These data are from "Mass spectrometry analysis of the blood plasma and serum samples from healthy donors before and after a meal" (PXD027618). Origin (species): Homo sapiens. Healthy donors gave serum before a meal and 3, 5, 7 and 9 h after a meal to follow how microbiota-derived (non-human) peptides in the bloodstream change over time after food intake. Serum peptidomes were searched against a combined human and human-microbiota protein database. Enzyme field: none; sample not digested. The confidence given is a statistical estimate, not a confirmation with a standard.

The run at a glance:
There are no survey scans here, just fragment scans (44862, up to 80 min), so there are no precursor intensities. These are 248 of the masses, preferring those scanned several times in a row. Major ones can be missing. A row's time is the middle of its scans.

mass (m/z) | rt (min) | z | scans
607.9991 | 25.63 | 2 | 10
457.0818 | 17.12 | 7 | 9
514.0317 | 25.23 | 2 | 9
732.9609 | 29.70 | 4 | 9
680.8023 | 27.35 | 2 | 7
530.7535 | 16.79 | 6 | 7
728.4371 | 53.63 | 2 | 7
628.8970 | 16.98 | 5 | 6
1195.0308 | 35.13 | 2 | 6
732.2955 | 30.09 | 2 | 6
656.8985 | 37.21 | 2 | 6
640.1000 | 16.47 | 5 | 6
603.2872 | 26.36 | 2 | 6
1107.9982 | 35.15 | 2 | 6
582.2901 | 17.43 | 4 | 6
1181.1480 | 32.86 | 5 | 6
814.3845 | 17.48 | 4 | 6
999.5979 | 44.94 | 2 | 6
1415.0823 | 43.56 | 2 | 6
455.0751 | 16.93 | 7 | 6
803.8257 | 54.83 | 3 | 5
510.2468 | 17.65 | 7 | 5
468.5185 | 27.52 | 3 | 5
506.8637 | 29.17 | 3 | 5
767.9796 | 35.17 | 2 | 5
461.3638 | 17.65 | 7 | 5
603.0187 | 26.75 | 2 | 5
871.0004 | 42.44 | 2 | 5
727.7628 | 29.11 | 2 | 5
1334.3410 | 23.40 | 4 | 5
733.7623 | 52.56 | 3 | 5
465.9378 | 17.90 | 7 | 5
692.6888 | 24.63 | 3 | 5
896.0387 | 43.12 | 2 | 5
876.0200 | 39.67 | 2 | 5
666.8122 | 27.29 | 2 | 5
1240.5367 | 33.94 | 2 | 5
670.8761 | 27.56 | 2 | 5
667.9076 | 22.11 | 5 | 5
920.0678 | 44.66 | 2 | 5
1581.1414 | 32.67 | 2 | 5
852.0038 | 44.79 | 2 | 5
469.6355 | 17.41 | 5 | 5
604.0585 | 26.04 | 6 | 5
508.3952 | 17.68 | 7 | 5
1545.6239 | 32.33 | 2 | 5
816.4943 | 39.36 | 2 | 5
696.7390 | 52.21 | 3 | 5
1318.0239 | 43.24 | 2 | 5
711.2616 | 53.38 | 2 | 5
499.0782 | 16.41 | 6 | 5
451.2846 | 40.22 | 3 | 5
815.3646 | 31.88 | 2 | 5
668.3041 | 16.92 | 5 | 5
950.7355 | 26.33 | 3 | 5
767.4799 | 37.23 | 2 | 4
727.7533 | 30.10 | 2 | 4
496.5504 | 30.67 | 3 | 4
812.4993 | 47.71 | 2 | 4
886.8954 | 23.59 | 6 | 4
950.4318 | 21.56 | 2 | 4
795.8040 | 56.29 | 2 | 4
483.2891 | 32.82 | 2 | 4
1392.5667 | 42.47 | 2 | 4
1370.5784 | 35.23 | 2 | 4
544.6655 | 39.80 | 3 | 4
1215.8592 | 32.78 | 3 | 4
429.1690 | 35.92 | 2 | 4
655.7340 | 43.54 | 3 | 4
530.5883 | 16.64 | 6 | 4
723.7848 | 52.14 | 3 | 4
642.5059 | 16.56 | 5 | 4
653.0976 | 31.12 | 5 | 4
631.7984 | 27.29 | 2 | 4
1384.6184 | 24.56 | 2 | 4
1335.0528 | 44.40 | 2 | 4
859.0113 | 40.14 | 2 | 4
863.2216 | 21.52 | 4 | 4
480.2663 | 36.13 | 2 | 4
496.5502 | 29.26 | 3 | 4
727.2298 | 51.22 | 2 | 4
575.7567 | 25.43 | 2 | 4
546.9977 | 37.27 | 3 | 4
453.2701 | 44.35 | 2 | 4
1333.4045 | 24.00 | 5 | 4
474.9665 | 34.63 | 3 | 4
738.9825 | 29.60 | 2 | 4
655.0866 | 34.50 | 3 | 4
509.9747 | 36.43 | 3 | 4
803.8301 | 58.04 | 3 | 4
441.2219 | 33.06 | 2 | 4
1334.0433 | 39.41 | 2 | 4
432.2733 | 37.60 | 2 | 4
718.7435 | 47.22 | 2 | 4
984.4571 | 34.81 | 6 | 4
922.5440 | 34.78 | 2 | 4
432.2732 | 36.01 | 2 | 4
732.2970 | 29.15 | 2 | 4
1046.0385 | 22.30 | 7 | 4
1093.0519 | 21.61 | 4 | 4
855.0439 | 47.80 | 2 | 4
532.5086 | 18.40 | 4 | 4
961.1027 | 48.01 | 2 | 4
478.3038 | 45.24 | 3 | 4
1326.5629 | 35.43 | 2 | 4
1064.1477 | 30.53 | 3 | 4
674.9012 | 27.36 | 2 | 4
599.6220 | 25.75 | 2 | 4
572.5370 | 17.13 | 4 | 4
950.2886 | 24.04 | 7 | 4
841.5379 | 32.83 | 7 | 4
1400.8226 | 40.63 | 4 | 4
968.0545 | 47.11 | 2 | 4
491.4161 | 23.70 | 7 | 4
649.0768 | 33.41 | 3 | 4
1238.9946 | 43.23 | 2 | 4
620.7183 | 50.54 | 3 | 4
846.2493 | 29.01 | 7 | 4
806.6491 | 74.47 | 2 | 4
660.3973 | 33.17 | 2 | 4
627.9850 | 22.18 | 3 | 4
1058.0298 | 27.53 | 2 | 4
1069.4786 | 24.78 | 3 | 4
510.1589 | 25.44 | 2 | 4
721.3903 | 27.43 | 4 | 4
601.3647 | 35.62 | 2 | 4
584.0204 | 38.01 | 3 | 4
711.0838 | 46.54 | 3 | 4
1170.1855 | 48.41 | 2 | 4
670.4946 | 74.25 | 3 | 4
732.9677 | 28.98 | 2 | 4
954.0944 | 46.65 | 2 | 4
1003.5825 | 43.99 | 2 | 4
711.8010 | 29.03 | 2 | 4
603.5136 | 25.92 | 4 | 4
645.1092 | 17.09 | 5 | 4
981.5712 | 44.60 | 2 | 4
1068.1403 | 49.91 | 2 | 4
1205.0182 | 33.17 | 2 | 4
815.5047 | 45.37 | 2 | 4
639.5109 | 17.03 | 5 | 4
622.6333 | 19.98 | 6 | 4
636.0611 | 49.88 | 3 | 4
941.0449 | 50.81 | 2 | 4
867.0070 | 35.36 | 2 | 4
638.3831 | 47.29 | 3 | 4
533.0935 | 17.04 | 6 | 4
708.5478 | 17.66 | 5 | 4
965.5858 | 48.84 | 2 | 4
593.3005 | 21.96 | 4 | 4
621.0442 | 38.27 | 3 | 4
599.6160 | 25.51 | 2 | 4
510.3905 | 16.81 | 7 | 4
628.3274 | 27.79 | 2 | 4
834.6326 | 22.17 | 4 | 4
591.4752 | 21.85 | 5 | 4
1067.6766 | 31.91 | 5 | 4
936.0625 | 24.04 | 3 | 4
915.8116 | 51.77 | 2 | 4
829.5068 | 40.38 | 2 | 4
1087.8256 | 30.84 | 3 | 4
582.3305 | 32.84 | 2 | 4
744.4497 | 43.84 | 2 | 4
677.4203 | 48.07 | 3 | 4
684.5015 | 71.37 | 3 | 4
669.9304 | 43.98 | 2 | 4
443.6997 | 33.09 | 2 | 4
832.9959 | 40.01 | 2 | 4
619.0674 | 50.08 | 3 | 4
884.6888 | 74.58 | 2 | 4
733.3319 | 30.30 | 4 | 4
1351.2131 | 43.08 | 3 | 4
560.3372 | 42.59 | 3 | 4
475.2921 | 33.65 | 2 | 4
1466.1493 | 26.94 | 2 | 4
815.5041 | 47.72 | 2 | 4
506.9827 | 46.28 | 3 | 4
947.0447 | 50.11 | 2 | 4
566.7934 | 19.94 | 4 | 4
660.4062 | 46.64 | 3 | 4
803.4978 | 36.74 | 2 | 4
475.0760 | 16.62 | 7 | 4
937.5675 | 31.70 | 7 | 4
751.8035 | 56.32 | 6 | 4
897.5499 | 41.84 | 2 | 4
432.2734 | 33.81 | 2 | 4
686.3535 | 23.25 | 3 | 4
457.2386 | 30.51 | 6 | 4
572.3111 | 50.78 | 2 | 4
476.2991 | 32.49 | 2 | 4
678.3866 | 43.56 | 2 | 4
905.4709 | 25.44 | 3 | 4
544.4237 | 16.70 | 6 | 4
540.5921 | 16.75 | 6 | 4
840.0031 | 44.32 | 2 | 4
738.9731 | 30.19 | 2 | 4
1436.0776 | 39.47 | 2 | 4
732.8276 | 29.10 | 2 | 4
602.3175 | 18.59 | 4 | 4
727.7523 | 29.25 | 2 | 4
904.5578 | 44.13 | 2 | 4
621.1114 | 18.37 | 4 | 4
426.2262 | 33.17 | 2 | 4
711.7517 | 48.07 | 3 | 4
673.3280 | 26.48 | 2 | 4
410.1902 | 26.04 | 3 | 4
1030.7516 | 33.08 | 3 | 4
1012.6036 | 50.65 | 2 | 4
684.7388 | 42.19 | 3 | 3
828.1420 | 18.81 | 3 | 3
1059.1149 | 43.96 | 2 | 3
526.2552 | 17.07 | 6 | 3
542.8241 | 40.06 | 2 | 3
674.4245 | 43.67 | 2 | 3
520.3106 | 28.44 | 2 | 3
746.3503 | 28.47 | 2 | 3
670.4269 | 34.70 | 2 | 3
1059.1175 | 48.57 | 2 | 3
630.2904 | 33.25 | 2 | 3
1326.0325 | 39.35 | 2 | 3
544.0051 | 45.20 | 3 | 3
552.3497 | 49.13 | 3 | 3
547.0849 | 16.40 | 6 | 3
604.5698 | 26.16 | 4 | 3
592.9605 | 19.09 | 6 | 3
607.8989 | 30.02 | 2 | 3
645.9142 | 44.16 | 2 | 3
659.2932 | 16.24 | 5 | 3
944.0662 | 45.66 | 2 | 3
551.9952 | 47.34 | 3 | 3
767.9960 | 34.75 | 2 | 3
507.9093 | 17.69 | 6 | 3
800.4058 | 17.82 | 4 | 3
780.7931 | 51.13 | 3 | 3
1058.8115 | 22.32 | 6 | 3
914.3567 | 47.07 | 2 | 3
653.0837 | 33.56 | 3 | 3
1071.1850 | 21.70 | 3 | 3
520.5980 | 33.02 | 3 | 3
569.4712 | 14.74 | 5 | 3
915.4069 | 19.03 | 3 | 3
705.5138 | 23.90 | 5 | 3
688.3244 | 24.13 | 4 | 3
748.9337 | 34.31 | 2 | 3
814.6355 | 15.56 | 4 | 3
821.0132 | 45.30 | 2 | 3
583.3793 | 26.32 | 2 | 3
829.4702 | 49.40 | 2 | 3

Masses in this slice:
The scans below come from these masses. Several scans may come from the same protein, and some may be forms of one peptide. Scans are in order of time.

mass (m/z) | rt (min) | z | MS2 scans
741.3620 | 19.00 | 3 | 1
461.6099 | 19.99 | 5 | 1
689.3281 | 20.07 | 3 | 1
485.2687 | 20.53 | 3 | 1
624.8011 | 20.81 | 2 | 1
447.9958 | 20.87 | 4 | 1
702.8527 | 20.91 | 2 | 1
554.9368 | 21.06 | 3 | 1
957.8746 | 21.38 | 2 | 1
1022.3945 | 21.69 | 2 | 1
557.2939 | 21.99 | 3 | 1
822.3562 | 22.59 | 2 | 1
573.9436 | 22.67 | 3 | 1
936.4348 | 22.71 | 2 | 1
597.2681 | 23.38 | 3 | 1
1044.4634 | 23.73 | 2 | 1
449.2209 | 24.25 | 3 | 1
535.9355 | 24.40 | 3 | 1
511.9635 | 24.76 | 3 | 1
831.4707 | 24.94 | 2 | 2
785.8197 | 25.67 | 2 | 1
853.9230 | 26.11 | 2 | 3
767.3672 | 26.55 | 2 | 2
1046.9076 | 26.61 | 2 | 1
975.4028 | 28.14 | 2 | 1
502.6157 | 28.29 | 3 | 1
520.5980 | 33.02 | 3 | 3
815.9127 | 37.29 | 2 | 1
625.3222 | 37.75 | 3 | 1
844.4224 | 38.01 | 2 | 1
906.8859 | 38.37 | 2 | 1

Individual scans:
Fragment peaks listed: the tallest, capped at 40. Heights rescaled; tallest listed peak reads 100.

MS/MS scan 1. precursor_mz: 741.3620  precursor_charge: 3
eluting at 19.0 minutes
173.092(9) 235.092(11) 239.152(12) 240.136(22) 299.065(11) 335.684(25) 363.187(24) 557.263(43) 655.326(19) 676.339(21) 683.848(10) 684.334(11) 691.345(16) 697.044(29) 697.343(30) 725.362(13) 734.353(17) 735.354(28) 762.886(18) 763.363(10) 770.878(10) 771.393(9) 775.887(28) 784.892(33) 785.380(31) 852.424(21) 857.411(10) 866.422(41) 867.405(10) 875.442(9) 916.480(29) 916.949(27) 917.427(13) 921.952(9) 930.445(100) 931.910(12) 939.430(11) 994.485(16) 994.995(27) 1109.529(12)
Assignments: 235.092 y2; 363.187 y3; 1109.529 y10; 335.684 b5(2+); 557.263 b9(2+); 655.326 b11(2+); 683.848 b12(2+); 734.353 b13(2+); 784.892 b14(2+); 866.422 b15(2+); 930.445 b16(2+); 994.485 b17(2+); 173.092 y3-18(2+); 725.362 b13-18(2+); 775.887 b14-18(2+); 857.411 b15-18(2+); 921.952 b16-17(2+); 735.354 prec-18(3+); 994.995 b17(2+) 13C
Best hit: RLREDENAEPVGTTYQKTD [very strong, 99%]
Source protein: Drebrin (DBN1, Q16643)

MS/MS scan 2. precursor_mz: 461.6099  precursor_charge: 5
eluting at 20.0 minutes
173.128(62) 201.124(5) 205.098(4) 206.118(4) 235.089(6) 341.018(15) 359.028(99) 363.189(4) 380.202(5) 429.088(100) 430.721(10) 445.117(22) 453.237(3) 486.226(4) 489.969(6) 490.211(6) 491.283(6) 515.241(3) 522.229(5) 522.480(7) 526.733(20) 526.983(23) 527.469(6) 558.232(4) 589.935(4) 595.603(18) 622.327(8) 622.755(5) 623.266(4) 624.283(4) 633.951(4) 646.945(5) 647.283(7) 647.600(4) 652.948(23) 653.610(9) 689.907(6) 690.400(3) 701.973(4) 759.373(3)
Assignments: 235.089 y2; 363.189 y3; 491.283 y4; 622.327 y5; 759.373 y6; 380.202 y6(2+); 430.721 y7(2+); 624.283 y10(2+); 595.603 y14(3+); 633.951 y15(3+); 652.948 y16(3+); 701.973 y17(3+); 201.124 b2; 486.226 y8-18(2+); 173.128 a2
Best hit: SIFGDHRDEEEETHMKKSE [very strong, 99%]
Source protein: Drebrin (DBN1, Q16643)

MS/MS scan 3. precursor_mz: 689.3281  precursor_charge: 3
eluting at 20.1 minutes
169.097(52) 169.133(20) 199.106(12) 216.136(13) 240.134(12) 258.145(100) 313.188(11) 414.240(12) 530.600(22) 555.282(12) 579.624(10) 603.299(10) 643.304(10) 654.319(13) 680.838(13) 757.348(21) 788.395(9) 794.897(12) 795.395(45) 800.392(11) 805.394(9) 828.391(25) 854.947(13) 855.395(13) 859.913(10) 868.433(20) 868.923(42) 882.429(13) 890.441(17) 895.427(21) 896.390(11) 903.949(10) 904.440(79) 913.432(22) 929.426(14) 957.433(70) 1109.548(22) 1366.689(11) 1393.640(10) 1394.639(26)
Assignments: 654.319 y5; 913.432 y8; 1109.548 y10; 555.282 y10(2+); 643.304 b5; 757.348 b6; 828.391 b7; 957.433 b8; 895.427 y8-18; 896.390 y8-17; 1394.639 b13-18; 800.392 a7; 240.134 int(VGT-18); 258.145 int(VGT)
Best hit: LREDENAEPVGTTYQKTD [strong, 90%]
Source protein: Drebrin (DBN1, Q16643)

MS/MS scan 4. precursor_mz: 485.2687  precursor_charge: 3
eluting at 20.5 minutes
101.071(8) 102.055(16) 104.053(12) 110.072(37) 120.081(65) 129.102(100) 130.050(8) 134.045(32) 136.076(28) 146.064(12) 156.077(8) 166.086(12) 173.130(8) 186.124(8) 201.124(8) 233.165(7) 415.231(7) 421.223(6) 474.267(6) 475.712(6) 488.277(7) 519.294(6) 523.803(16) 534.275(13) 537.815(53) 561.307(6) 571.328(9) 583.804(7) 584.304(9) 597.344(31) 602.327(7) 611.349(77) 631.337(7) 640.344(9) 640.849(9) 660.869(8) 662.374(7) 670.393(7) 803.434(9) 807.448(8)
Assignments: 134.045 y1; 803.434 y7; 415.231 b5; 488.277 b10(2+); 537.815 b11(2+); 611.349 b12(2+); 660.869 b13(2+); 534.275 b6-18; 186.124 int(GK); 110.072 immonium H; 120.081 immonium F
Best hit: TGAGKHVPRAVFVD [strong, 90%]
Source protein: Tubulin alpha-1C chain (TUBA1C, Q9BQE3) (or a close relative)

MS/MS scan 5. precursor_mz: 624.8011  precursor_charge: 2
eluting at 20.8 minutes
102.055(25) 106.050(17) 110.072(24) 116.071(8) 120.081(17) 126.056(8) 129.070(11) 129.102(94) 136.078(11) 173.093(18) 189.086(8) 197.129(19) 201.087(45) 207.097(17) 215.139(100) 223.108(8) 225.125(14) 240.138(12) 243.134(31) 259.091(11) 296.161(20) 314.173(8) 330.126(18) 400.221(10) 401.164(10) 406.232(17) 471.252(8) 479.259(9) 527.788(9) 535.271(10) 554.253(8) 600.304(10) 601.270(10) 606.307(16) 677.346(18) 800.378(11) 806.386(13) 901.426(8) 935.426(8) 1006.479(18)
Assignments: 106.050 y1; 207.097 y2; 406.232 y4; 535.271 y5; 606.307 y6; 677.346 y7; 806.386 y8; 935.426 y9; 1006.479 y10; 243.134 b2; 314.173 b3; 189.086 y2-18; 225.125 b2-18; 296.161 b3-18; 554.253 b5-18; 102.055 a1; 215.139 a2; 173.093 int(AT); 201.087 int(AE); 259.091 int(EE); 330.126 int(AEE); 400.221 int(AAEK); 401.164 int(AEEA)
Best hit: EIAEEAAEKATS [very strong, 99%]
Source protein: Caveolae-associated protein 2 (CAVIN2, O95810)

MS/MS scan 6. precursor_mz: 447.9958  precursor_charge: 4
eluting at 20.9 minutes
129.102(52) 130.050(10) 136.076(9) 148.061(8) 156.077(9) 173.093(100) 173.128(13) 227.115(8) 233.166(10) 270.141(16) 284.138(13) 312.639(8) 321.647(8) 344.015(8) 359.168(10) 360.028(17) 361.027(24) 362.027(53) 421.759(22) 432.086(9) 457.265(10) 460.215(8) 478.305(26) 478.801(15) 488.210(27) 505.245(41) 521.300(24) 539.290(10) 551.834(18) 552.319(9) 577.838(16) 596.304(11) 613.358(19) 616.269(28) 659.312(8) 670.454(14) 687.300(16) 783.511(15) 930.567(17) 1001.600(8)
Assignments: 173.093 y2; 421.759 y8(2+); 478.305 y9(2+); 551.834 y10(2+); 359.168 b3; 488.210 b4; 616.269 b5; 687.300 b6; 227.115 b2-17; 460.215 a4; 659.312 a6
Best hit: SRDEQAFLGKDKKIPG [strong, 90%]
Source protein: Consortin (CNST, Q6PJW8)

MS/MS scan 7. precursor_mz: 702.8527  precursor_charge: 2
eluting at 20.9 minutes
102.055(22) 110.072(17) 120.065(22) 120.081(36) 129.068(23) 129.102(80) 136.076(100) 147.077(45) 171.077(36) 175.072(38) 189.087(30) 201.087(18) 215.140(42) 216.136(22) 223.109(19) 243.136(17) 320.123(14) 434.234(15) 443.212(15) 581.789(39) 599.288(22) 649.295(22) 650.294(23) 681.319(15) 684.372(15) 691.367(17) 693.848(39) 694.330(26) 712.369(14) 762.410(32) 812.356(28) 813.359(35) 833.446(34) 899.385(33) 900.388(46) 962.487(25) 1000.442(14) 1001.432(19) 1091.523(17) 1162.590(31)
Compared with scan 5, the neutral mass is about 156.10 Da heavier. Recurring here: that scan's b2. Shifted by that mass: that scan's y5 to 691.367 (y6 here), y6 to 762.410 (y7 here), y7 to 833.446 (y8 here), y8 to 962.487 (y9 here), y9 to 1091.523 (y10 here).
Assignments: 434.234 y4; 691.367 y6; 762.410 y7; 833.446 y8; 962.487 y9; 1091.523 y10; 581.789 y11(2+); 243.136 b2; 443.212 b4; 102.055 a1; 215.140 a2; 693.848 prec-18(2+); 694.330 prec-17(2+)
Best hit: EIAEEAAEKATSR [very strong, 99%]
Source protein: Caveolae-associated protein 2 (CAVIN2, O95810)

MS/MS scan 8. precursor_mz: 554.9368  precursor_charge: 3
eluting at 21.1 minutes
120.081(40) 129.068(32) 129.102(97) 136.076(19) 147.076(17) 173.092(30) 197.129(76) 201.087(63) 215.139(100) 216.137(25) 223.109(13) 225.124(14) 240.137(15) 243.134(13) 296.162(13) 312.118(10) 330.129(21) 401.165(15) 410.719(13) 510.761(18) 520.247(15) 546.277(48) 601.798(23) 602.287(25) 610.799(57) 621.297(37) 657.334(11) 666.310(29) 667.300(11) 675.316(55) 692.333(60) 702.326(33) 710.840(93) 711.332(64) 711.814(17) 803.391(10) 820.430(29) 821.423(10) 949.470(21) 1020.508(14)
Relative to scan 7, the neutral mass is about 258.10 Da heavier. The peaks in common include that scan's b2. Shifted by that mass, divided by the ion's charge: scan 7's y4 to 692.333 (y7 here), y6 to 949.470 (y9 here), y7 to 1020.508 (y10 here), y11(2+) to 710.840 (y14(2+) here).
Assignments: 520.247 y5; 621.297 y6; 692.333 y7; 820.430 y8; 410.719 y8(2+); 949.470 y9; 1020.508 y10; 510.761 y10(2+); 546.277 y11(2+); 610.799 y12(2+); 675.316 y13(2+); 710.840 y14(2+); 243.134 b2; 601.798 y12-18(2+); 602.287 y12-17(2+); 666.310 y13-18(2+); 702.326 y14-17(2+); 225.124 b2-18; 296.162 b3-18; 215.139 a2; 173.092 int(AT); 201.087 int(AE); 312.118 int(AEE-18); 330.129 int(AEE); 401.165 int(AEEA)
Best hit: EIAEEAAEKATSRGSN [very strong, 99%]
Source protein: Caveolae-associated protein 2 (CAVIN2, O95810)

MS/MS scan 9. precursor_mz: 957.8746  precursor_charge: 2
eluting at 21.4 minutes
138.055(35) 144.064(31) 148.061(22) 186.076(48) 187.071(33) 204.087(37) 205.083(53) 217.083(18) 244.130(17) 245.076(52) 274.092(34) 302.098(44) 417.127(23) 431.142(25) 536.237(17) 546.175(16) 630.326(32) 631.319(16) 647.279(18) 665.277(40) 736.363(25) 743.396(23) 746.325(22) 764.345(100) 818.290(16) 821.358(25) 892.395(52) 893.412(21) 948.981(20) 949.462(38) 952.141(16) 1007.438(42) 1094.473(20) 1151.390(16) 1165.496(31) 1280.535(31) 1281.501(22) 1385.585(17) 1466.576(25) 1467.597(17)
Assignments: 148.061 y1; 205.083 y2; 1151.390 y12; 244.130 b2; 536.237 b4; 665.277 b5; 764.345 b6; 821.358 b7; 892.395 b8; 1007.438 b9; 1094.473 b10; 1165.496 b11; 1280.535 b12; 1466.576 b14; 187.071 y2-18; 431.142 y4-18; 647.279 b5-18; 746.325 b6-18; 217.083 int(ED-28); 245.076 int(ED); 302.098 int(DGE); 417.127 int(DGED)
Best hit: KDYEEVGADSADGEDEGE [very strong, 99%]
Source protein: Tubulin alpha-1C chain (TUBA1C, Q9BQE3)

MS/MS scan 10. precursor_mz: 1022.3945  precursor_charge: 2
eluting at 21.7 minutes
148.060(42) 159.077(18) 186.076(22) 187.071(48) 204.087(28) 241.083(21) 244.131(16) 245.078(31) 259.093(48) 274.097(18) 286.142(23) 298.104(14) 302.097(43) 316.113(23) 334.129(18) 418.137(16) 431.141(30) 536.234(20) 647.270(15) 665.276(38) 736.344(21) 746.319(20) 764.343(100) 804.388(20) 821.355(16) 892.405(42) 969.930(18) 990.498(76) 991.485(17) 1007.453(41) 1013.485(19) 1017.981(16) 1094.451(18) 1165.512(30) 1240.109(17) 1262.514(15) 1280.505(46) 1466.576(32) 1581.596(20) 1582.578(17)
Against scan 9, this peptide measures about 129.04 Da heavier. Shared peaks include scan 9's b5, b6, b7, b8, b10, b11, b14 and y1. Moved by the same mass: that scan's y2 to 334.129 (y3 here).
Assignments: 148.060 y1; 334.129 y3; 244.131 b2; 536.234 b4; 665.276 b5; 764.343 b6; 821.355 b7; 892.405 b8; 1094.451 b10; 1165.512 b11; 1280.505 b12; 1466.576 b14; 1581.596 b15; 259.093 y2-18; 316.113 y3-18; 647.270 b5-18; 1262.514 b12-18; 159.077 int(SA); 187.071 int(AD); 245.078 int(ED); 302.097 int(DGE); 431.141 int(GEDE)
Best hit: KDYEEVGADSADGEDEGEE [very strong, 99%]
Source protein: Tubulin alpha-1C chain (TUBA1C, Q9BQE3)

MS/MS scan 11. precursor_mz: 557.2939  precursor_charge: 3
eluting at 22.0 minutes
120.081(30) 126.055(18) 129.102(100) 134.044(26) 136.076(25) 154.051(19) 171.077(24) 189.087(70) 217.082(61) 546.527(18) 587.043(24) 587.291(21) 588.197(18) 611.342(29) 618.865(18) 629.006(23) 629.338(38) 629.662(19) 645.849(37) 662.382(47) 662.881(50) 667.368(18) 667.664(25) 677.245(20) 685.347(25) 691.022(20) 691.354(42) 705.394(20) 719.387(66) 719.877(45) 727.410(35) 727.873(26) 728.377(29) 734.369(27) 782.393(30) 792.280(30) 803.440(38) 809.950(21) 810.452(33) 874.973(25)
Relative to scan 4, this peptide measures about 216.08 Da heavier. Shared peaks include scan 4's y1 and y7. Shifted by that mass, divided by the ion's charge: scan 4's b11(2+) to 645.849 (b13(2+) here), b12(2+) to 719.387 (b14(2+) here).
Assignments: 134.044 y1; 803.440 y7; 217.082 b2; 645.849 b13(2+); 719.387 b14(2+); 189.087 a2; 120.081 immonium F
Best hit: SETGAGKHVPRAVFVD [strong, 90%]
Source protein: Tubulin alpha-1C chain (TUBA1C, Q9BQE3) (or a close relative)

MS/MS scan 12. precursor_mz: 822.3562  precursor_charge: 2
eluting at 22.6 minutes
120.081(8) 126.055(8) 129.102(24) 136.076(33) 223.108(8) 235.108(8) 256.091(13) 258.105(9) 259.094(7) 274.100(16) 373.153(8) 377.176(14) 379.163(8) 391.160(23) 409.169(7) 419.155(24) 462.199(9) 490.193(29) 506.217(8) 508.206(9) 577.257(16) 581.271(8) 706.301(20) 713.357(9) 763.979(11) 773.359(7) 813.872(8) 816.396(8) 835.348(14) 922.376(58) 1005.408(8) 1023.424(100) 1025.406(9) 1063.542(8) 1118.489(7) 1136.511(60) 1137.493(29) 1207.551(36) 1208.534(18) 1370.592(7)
Assignments: 377.176 y3; 506.217 y4; 577.257 y5; 706.301 y6; 835.348 y7; 922.376 y8; 1023.424 y9; 1136.511 y10; 1207.551 y11; 1370.592 y12; 274.100 b3; 508.206 b5; 409.169 y7-18(2+); 1005.408 y9-18; 1118.489 y10-18; 256.091 b3-18; 419.155 b4-18; 490.193 b5-18; 235.108 int(YA); 259.094 int(EE); 379.163 int(GSYA); 136.076 immonium Y
Best hit: EGSYALTSEEAERSD [very strong, 99%]
Source protein: Caveolae-associated protein 2 (CAVIN2, O95810)

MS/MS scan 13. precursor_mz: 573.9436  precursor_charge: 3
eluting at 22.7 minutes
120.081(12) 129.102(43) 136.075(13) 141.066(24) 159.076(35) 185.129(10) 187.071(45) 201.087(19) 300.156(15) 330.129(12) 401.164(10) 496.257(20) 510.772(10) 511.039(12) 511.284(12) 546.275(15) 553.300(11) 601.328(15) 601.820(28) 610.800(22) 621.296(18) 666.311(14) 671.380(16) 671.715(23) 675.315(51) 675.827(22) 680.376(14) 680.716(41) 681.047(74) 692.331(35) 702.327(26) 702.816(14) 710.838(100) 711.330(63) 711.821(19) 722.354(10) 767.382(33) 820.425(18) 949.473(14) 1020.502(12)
Compared with scan 8, this peptide measures about 57.02 Da heavier. Recurring here: scan 8's y7, y8, y9, y10, y11(2+), y12(2+), y13(2+) and y14(2+). Moved by the same mass: scan 8's b2 to 300.156 (b3 here).
Assignments: 621.296 y6; 692.331 y7; 820.425 y8; 949.473 y9; 1020.502 y10; 546.275 y11(2+); 610.800 y12(2+); 675.315 y13(2+); 710.838 y14(2+); 767.382 y15(2+); 187.071 b2; 300.156 b3; 722.354 b14(2+); 666.311 y13-18(2+); 702.327 y14-17(2+); 159.076 a2; 185.129 int(IA); 201.087 int(AE); 330.129 int(AEE); 401.164 int(AEEA)
Best hit: GEIAEEAAEKATSRGSN [very strong, 99%]
Source protein: Caveolae-associated protein 2 (CAVIN2, O95810)

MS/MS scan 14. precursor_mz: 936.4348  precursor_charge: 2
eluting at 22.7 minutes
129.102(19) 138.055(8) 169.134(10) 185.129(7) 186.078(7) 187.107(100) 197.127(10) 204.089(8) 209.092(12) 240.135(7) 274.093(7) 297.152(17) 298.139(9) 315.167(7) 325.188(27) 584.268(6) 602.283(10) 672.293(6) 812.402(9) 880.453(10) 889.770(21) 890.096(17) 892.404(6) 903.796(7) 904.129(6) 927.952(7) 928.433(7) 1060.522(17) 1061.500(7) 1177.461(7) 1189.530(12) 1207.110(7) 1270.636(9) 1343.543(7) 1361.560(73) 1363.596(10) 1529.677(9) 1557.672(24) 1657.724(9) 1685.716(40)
Assignments: 187.107 y2; 315.167 y3; 185.129 b2; 1189.530 b11; 1361.560 b13; 1557.672 b15; 297.152 y3-18; 298.139 y3-17; 892.404 y17-17(2+); 672.293 b13-18(2+); 169.134 int(PV-28); 197.127 int(PV); 325.188 int(PVQ)
Best hit: ALTSEEAERSDGDPVQPA [strong, 90%]
Source protein: Caveolae-associated protein 2 (CAVIN2, O95810)

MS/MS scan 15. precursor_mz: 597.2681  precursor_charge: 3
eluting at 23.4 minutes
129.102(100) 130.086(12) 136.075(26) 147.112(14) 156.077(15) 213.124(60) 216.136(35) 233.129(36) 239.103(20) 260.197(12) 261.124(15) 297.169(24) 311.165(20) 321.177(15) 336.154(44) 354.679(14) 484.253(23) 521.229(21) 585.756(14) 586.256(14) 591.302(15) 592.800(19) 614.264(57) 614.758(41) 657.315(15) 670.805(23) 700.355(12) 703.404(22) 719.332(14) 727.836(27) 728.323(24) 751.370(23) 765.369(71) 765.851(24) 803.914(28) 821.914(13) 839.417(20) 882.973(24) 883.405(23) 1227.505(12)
Assignments: 239.103 y2; 336.154 y3; 521.229 b11(2+); 585.756 b12(2+); 1227.505 b13; 614.264 b13(2+); 670.805 b14(2+); 727.836 b15(2+); 136.075 immonium Y; 586.256 b12(2+) 13C
Best hit: GNHPHGPDASAEGLNPYG [strong, 90%]
Source protein: Fermitin family homolog 3 (FERMT3, Q86UX7)

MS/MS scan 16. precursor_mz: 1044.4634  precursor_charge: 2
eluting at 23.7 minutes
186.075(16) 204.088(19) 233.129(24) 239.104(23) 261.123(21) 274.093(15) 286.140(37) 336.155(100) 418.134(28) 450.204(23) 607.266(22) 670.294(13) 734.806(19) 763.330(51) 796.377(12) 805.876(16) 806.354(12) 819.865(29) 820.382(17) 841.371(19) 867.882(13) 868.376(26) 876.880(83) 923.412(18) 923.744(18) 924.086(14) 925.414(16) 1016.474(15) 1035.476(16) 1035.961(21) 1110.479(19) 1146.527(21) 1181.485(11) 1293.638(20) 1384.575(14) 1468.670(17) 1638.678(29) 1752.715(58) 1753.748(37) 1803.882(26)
Compared with scan 15, the neutral mass is about 298.13 Da heavier. The peaks in common include that scan's y2 and y3. Shifted by that mass, divided by the ion's charge: scan 15's b11(2+) to 670.294 (b15(2+) here), b12(2+) to 734.806 (b16(2+) here), b13(2+) to 763.330 (b17(2+) here), b14(2+) to 819.865 (b18(2+) here).
Assignments: 239.104 y2; 336.155 y3; 450.204 y4; 820.382 y8; 607.266 b7; 841.371 b9; 1110.479 b12; 1181.485 b13; 670.294 b15(2+); 734.806 b16(2+); 763.330 b17(2+); 819.865 b18(2+); 876.880 b19(2+); 925.414 b20(2+); 867.882 b19-18(2+); 868.376 b19-17(2+); 1035.476 prec-18(2+); 1035.961 prec-17(2+); 233.129 int(PY-28); 261.123 int(PY)
Best hit: SGGPGNHPHGPDASAEGLNPYG [very strong, 99%]
Source protein: Fermitin family homolog 3 (FERMT3, Q86UX7)

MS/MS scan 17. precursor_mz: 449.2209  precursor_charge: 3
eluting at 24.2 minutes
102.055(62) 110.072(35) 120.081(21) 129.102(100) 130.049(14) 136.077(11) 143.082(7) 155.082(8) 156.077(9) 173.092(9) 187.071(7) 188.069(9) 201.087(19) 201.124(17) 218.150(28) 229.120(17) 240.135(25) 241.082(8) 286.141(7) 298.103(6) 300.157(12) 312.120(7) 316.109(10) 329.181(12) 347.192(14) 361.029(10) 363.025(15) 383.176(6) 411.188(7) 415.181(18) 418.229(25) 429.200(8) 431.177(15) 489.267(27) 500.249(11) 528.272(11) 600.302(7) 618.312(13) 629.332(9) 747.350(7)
Assignments: 218.150 y2; 347.192 y3; 418.229 y4; 489.267 y5; 618.312 y6; 747.350 y7; 229.120 b2; 286.141 b3; 415.181 b4; 528.272 b5; 329.181 y3-18; 600.302 y6-18; 201.124 a2; 300.157 int(GEI); 429.200 int(EGEI); 102.055 immonium E
Best hit: VEGEIAEEAAEKA [very strong, 99%]
Source protein: Caveolae-associated protein 2 (CAVIN2, O95810)

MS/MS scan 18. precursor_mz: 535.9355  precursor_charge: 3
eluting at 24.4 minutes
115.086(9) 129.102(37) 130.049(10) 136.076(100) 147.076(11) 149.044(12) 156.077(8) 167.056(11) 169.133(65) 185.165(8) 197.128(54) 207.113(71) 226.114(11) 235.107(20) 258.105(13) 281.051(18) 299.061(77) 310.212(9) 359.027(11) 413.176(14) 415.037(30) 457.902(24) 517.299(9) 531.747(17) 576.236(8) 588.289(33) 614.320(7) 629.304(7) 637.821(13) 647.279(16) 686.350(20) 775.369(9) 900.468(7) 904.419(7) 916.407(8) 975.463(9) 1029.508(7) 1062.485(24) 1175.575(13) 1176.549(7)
Assignments: 147.076 y1; 413.176 y3; 576.236 y4; 647.279 y5; 775.369 y6; 904.419 y7; 975.463 y8; 1062.485 y9; 531.747 y9(2+); 1175.575 y10; 588.289 y10(2+); 637.821 y11(2+); 686.350 y12(2+); 457.902 y12(3+); 235.107 b2; 130.049 y1-17; 258.105 y2-18; 629.304 y11-17(2+); 207.113 a2; 169.133 int(PV-28); 197.128 int(PV); 310.212 int(PVI); 136.076 immonium Y
Best hit: YAPVISAEKAYHEQ [very strong, 99%]
Source protein: Tubulin alpha-1C chain (TUBA1C, Q9BQE3) (or a close relative)

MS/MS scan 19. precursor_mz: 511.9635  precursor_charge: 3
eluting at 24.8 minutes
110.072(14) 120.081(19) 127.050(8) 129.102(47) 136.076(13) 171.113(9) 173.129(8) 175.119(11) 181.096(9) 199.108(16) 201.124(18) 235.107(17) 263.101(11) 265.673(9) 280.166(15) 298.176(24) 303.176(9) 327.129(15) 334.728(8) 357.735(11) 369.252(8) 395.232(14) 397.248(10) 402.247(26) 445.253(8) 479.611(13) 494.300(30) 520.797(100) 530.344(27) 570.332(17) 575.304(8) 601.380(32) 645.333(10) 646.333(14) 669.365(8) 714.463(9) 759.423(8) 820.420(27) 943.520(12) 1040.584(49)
Assignments: 175.119 y1; 303.176 y2; 402.247 y3; 530.344 y4; 265.673 y4(2+); 601.380 y5; 714.463 y6; 357.735 y6(2+); 1040.584 y10; 520.797 y10(2+); 570.332 y11(2+); 479.611 y14(3+); 395.232 b4; 494.300 b5; 820.420 b9; 171.113 int(PT-28); 173.129 int(TV-28); 181.096 int(PT-18); 199.108 int(PT); 201.124 int(TV); 280.166 int(PTV-18); 298.176 int(PTV); 327.129 int(PGGD); 397.248 int(PTVV)
Best hit: PPTVVPGGDLAKVQR [strong, 95%]
Source protein: Tubulin alpha-1C chain (TUBA1C, Q9BQE3) (or a close relative)

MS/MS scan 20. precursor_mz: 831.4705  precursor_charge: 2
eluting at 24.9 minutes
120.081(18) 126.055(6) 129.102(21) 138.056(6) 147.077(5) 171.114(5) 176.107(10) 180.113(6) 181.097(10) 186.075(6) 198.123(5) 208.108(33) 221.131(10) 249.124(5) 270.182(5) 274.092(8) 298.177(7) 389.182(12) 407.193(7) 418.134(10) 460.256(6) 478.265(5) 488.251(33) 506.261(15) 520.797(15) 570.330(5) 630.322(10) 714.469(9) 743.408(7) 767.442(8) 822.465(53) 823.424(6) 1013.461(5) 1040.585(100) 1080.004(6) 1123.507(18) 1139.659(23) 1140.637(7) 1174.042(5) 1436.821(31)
Relative to scan 19, this peptide measures about 128.06 Da heavier. Recurring here: that scan's y6, y10, y10(2+) and y11(2+).
Assignments: 714.469 y6; 1040.585 y10; 520.797 y10(2+); 1139.659 y11; 570.330 y11(2+); 1436.821 y14; 767.442 y15(2+); 208.108 b2-18; 407.193 b4-17; 506.261 b5-17; 198.123 a2; 822.465 prec-18(2+); 298.177 int(PTV)
Best hit: QPPTVVPGGDLAKVQR [strong, 90%]
Source protein: Tubulin alpha-1C chain (TUBA1C, Q9BQE3) (or a close relative)

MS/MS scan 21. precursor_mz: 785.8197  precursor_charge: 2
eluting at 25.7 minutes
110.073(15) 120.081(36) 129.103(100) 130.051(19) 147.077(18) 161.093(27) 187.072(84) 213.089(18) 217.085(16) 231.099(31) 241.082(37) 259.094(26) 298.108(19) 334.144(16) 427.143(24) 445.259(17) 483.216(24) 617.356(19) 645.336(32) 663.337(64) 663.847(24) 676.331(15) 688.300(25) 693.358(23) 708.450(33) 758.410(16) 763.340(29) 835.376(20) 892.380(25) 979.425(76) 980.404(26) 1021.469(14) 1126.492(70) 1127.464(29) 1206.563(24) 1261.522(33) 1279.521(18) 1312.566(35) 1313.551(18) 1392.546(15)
Assignments: 161.093 y2; 763.340 y7; 892.380 y8; 979.425 y9; 1126.492 y10; 1312.566 y12; 259.094 b2; 1279.521 b11; 241.082 b2-18; 298.108 b3-18; 427.143 b4-18; 1261.522 b11-18; 1392.546 b12-18; 231.099 a2; 334.144 int(GEF); 120.081 immonium F
Best hit: EEGEFSEAREDMAA [very strong, 99%]
Source protein: Tubulin alpha-1C chain (TUBA1C, Q9BQE3) (or a close relative)

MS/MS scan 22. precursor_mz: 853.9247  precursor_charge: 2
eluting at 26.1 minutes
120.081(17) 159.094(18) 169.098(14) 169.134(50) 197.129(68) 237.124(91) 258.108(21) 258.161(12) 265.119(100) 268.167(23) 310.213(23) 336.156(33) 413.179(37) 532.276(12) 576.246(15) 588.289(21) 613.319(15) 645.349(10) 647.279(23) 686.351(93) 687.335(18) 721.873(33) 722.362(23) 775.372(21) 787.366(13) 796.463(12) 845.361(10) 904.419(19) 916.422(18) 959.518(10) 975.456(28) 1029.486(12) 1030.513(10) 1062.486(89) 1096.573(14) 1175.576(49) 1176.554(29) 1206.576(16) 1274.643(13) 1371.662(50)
Compared with scan 18, the neutral mass is about 101.05 Da heavier. The peaks in common include that scan's y5, y6, y7, y8, y9, y10, y10(2+) and y12(2+). Shifted by that mass: that scan's b2 to 336.156 (b3 here).
Assignments: 413.179 y3; 576.246 y4; 647.279 y5; 775.372 y6; 904.419 y7; 975.456 y8; 1062.486 y9; 1175.576 y10; 588.289 y10(2+); 1274.643 y11; 686.351 y12(2+); 721.873 y13(2+); 265.119 b2; 336.156 b3; 532.276 b5; 258.108 y2-18; 237.124 a2; 169.098 int(AP); 169.134 int(PV-28); 197.129 int(PV); 268.167 int(APV); 310.213 int(PVI)
Best hit: TYAPVISAEKAYHEQ [very strong, 99%]
Source protein: Tubulin alpha-1C chain (TUBA1C, Q9BQE3) (or a close relative)

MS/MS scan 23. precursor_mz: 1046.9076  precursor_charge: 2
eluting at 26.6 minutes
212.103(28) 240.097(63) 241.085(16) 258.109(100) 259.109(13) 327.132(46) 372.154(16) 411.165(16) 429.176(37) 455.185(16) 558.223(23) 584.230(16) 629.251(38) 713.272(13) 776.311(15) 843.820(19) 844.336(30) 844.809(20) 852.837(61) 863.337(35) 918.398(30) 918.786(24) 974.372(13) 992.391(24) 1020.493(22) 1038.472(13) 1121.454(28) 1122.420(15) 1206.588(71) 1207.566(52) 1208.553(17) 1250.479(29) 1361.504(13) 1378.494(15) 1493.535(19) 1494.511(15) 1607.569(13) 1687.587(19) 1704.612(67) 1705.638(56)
Assignments: 372.154 y3; 429.176 y4; 558.223 y5; 629.251 y6; 776.311 y7; 863.337 y8; 992.391 y9; 1121.454 y10; 1250.479 y11; 852.837 y15(2+); 258.109 b2; 411.165 y4-18; 974.372 y9-18; 1361.504 y12-17; 843.820 y15-18(2+); 844.336 y15-17(2+); 240.097 b2-18; 241.085 b2-17; 1704.612 b15-17; 212.103 int(PN); 327.132 int(PND); 584.230 int(PNDQE); 713.272 int(PNDQEE)
Best hit: EQMPNDQEEESFAEGHSE [very strong, 99%]
Source protein: Caveolae-associated protein 2 (CAVIN2, O95810)

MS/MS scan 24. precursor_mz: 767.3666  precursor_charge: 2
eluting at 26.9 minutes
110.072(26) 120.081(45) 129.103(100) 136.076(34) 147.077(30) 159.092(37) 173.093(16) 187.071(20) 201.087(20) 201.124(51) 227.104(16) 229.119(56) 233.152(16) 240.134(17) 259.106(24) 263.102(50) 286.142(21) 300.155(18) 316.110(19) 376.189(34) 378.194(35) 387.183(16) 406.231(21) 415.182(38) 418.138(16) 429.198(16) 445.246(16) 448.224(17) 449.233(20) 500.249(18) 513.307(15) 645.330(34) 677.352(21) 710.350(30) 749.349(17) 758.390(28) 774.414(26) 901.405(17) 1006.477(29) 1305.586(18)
Relative to scan 17, the neutral mass is about 188.08 Da heavier. The peaks in common include scan 17's b2, b3 and b4. Shifted by that mass: that scan's y2 to 406.231 (y4 here), y5 to 677.352 (y7 here).
Assignments: 406.231 y4; 677.352 y7; 1006.477 y10; 229.119 b2; 286.142 b3; 415.182 b4; 201.124 a2; 300.155 int(GEI); 429.198 int(EGEI)
Best hit: VEGEIAEEAAEKATS [strong, 90%]
Source protein: Caveolae-associated protein 2 (CAVIN2, O95810)

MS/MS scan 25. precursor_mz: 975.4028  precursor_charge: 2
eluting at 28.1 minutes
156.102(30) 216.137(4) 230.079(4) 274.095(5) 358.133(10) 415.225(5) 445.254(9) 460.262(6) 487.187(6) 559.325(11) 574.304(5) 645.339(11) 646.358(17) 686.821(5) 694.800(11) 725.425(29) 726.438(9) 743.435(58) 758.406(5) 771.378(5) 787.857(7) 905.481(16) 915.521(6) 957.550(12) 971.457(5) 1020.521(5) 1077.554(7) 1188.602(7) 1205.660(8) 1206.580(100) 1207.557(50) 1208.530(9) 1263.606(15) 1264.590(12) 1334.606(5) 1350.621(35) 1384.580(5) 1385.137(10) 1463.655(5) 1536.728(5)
Assignments: 771.378 y8; 971.457 y10; 1334.606 y13; 1463.655 y14; 230.079 b2; 358.133 b3; 487.187 b4; 787.857 y15-18(2+)
Best hit: NDQEEESFAEGHSEASLA [strong, 90%]
Source protein: Caveolae-associated protein 2 (CAVIN2, O95810)

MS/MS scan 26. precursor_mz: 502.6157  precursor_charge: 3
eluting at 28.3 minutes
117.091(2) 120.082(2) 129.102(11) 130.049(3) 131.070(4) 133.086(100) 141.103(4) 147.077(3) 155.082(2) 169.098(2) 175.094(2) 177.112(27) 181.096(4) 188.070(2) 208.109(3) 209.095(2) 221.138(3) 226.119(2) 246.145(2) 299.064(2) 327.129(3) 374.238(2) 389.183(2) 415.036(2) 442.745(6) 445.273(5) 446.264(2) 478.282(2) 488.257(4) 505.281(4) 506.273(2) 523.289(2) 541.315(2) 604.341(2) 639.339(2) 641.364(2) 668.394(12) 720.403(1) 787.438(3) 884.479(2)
Assignments: 147.077 y1; 246.145 y2; 374.238 y3; 445.273 y4; 787.438 y8; 884.479 y9; 442.745 y9(2+); 226.119 b2; 523.289 b5; 130.049 y1-17; 208.109 b2-18; 209.095 b2-17; 505.281 b5-18; 604.341 b6-18
Best hit: QPPTVVPGGDLAKVQ [very strong, 99%]
Source protein: Tubulin alpha-1C chain (TUBA1C, Q9BQE3) (or a close relative)

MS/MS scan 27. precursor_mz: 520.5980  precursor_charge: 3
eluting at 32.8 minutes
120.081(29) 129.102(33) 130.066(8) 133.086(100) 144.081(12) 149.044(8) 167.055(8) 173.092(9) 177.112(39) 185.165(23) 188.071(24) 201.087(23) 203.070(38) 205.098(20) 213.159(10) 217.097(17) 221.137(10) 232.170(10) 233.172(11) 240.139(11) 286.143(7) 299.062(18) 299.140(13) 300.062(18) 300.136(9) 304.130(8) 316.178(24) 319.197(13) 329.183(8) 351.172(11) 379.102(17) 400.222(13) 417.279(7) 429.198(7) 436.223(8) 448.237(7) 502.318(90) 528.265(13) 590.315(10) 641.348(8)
Assignments: 319.197 y3; 448.237 y4; 590.315 y6; 213.159 b2; 528.265 b5; 641.348 b6; 173.092 y2-18; 351.172 y7-18(2+); 185.165 a2
Best hit: LVEGEIAEEAAEKAT [strong, 90%]
Source protein: Caveolae-associated protein 2 (CAVIN2, O95810)

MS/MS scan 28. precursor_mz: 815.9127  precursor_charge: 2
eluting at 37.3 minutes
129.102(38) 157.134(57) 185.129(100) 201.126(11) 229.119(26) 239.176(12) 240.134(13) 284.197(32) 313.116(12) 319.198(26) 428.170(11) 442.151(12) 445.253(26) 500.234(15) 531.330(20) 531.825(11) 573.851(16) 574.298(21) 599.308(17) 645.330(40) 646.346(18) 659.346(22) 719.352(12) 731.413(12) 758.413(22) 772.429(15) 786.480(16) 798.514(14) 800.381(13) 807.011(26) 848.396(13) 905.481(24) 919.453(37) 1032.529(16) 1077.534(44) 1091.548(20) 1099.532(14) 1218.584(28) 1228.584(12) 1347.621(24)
Compared with scan 27, this peptide measures about 71.04 Da heavier. Recurring here: that scan's y3. Shifted by that mass: that scan's b2 to 284.197 (b3 here), b5 to 599.308 (b6 here).
Assignments: 319.198 y3; 719.352 y7; 848.396 y8; 919.453 y9; 1032.529 y10; 1218.584 y12; 1347.621 y13; 185.129 b2; 284.197 b3; 599.308 b6; 157.134 a2
Best hit: ALVEGEIAEEAAEKAT [very strong, 99%]
Source protein: Caveolae-associated protein 2 (CAVIN2, O95810)

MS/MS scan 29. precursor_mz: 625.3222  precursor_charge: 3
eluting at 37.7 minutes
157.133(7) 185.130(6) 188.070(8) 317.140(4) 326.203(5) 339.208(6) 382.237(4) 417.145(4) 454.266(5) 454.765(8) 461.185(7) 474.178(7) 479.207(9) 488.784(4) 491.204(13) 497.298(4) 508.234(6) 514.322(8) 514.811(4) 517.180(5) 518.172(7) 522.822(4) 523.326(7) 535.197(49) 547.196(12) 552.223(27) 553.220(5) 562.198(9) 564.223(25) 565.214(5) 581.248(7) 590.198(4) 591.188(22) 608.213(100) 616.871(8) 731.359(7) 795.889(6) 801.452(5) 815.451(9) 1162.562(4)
Assignments: 1162.562 y11; 731.359 y14(2+); 795.889 y15(2+); 185.130 b2; 815.451 y8-18; 157.133 a2
Best hit: ALVEGEIAEEAAEKATSR [weak, 60%] / anything else [weak, 40%]
Source protein: Caveolae-associated protein 2 (CAVIN2, O95810), if the peptide is right

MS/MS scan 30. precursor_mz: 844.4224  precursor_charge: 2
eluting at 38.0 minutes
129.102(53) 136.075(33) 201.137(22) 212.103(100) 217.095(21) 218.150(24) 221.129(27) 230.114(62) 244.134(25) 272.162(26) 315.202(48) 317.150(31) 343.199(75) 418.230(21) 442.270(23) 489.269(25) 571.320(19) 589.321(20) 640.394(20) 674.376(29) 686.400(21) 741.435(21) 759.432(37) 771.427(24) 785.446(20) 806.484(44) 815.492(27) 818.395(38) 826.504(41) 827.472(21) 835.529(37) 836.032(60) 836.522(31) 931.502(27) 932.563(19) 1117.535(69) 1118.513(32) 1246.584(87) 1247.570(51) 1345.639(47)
Relative to scan 17, this peptide measures about 342.19 Da heavier. Recurring here: scan 17's y2, y4 and y5.
Assignments: 218.150 y2; 418.230 y4; 489.269 y5; 818.395 y8; 1117.535 y11; 1246.584 y12; 1345.639 y13; 230.114 b3; 343.199 b4; 442.270 b5; 212.103 b3-18; 315.202 a4; 272.162 int(SAL)
Best hit: ASALVEGEIAEEAAEKA [very strong, 99%]
Source protein: Caveolae-associated protein 2 (CAVIN2, O95810)

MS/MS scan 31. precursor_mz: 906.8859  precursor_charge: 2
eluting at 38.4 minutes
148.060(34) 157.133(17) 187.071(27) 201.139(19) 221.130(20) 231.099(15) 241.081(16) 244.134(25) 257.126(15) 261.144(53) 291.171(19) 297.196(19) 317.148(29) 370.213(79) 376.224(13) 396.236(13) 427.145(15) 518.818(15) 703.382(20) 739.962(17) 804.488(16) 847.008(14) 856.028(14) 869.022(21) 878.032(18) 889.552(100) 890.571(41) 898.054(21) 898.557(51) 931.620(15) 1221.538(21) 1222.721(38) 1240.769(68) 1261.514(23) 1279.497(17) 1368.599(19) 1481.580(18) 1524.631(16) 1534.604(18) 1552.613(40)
Against scan 21, this peptide measures about 242.13 Da heavier. Recurring here: that scan's b11. Moved by the same mass: scan 21's y9 to 1221.538 (y11 here), y10 to 1368.599 (y12 here).
Assignments: 148.060 y1; 261.144 y2; 1221.538 y11; 1368.599 y12; 1279.497 b11; 1481.580 b13; 1552.613 b14; 241.081 b2-18; 427.145 b4-18; 1534.604 b14-18; 231.099 a2; 1524.631 a14
Best hit: EEGEFSEAREDMAALE [strong, 90%]
Source protein: Tubulin alpha-1C chain (TUBA1C, Q9BQE3) (or a close relative)

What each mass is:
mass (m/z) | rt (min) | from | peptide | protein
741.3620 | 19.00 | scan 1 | RLREDENAEPVGTTYQKTD | DBN1
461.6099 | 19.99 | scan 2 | SIFGDHRDEEEETHMKKSE | DBN1
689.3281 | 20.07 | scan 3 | LREDENAEPVGTTYQKTD | DBN1
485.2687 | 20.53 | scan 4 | TGAGKHVPRAVFVD | TUBA1C (or a close relative)
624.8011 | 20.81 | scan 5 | EIAEEAAEKATS | CAVIN2
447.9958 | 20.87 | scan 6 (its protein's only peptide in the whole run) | SRDEQAFLGKDKKIPG | CNST (rests on one peptide)
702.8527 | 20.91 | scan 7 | EIAEEAAEKATSR | CAVIN2
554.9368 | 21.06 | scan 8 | EIAEEAAEKATSRGSN | CAVIN2
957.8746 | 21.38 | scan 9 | KDYEEVGADSADGEDEGE | TUBA1C
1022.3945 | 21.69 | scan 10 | KDYEEVGADSADGEDEGEE | TUBA1C
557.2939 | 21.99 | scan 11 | SETGAGKHVPRAVFVD | TUBA1C (or a close relative)
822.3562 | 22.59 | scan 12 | EGSYALTSEEAERSD | CAVIN2
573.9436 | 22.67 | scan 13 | GEIAEEAAEKATSRGSN | CAVIN2
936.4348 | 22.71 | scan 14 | ALTSEEAERSDGDPVQPA | CAVIN2
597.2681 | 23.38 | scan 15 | GNHPHGPDASAEGLNPYG | FERMT3
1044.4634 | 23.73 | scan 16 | SGGPGNHPHGPDASAEGLNPYG | FERMT3
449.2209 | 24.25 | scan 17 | VEGEIAEEAAEKA | CAVIN2
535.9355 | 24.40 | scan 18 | YAPVISAEKAYHEQ | TUBA1C (or a close relative)
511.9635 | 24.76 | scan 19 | PPTVVPGGDLAKVQR | TUBA1C (or a close relative)
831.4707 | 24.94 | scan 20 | QPPTVVPGGDLAKVQR | TUBA1C (or a close relative)
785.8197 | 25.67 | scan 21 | EEGEFSEAREDMAA | TUBA1C (or a close relative)
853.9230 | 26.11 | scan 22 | TYAPVISAEKAYHEQ | TUBA1C (or a close relative)
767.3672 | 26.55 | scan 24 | VEGEIAEEAAEKATS | CAVIN2
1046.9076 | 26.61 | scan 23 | EQMPNDQEEESFAEGHSE | CAVIN2
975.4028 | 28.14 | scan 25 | NDQEEESFAEGHSEASLA | CAVIN2
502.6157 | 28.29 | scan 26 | QPPTVVPGGDLAKVQ | TUBA1C (or a close relative)
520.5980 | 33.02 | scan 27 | LVEGEIAEEAAEKAT | CAVIN2
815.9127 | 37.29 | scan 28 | ALVEGEIAEEAAEKAT | CAVIN2
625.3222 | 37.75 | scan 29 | ALVEGEIAEEAAEKATSR (uncertain) | CAVIN2, if the peptide is right
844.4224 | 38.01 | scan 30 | ASALVEGEIAEEAAEKA | CAVIN2
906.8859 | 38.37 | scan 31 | EEGEFSEAREDMAALE | TUBA1C (or a close relative)

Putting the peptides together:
- Scans 1, 2 and 3: 3 peptides of Drebrin (DBN1, Q16643). These scans cover residues 149-167 and 255-273 of its 649 residues.
- Scans 4, 9, 10, 11, 18, 19, 20, 21, 22, 26 and 31: 11 peptides of Tubulin alpha-1C chain (TUBA1C, Q9BQE3). These scans cover residues 54-69, 271-285, 358-373 and 414-448 of its 449 residues. 9 of the peptides could also come from a close relative.
- Scans 5, 7, 8, 12, 13, 14, 17, 23, 24, 25, 27, 28 and 30: 13 peptides of Caveolae-associated protein 2 (CAVIN2, O95810). These scans cover residues 322-365 and 396-417 of its 425 residues. Scan 29 may belong here too.
- Scans 15 and 16: 2 peptides of Fermitin family homolog 3 (FERMT3, Q86UX7). These scans cover residues 484-505 of its 667 residues.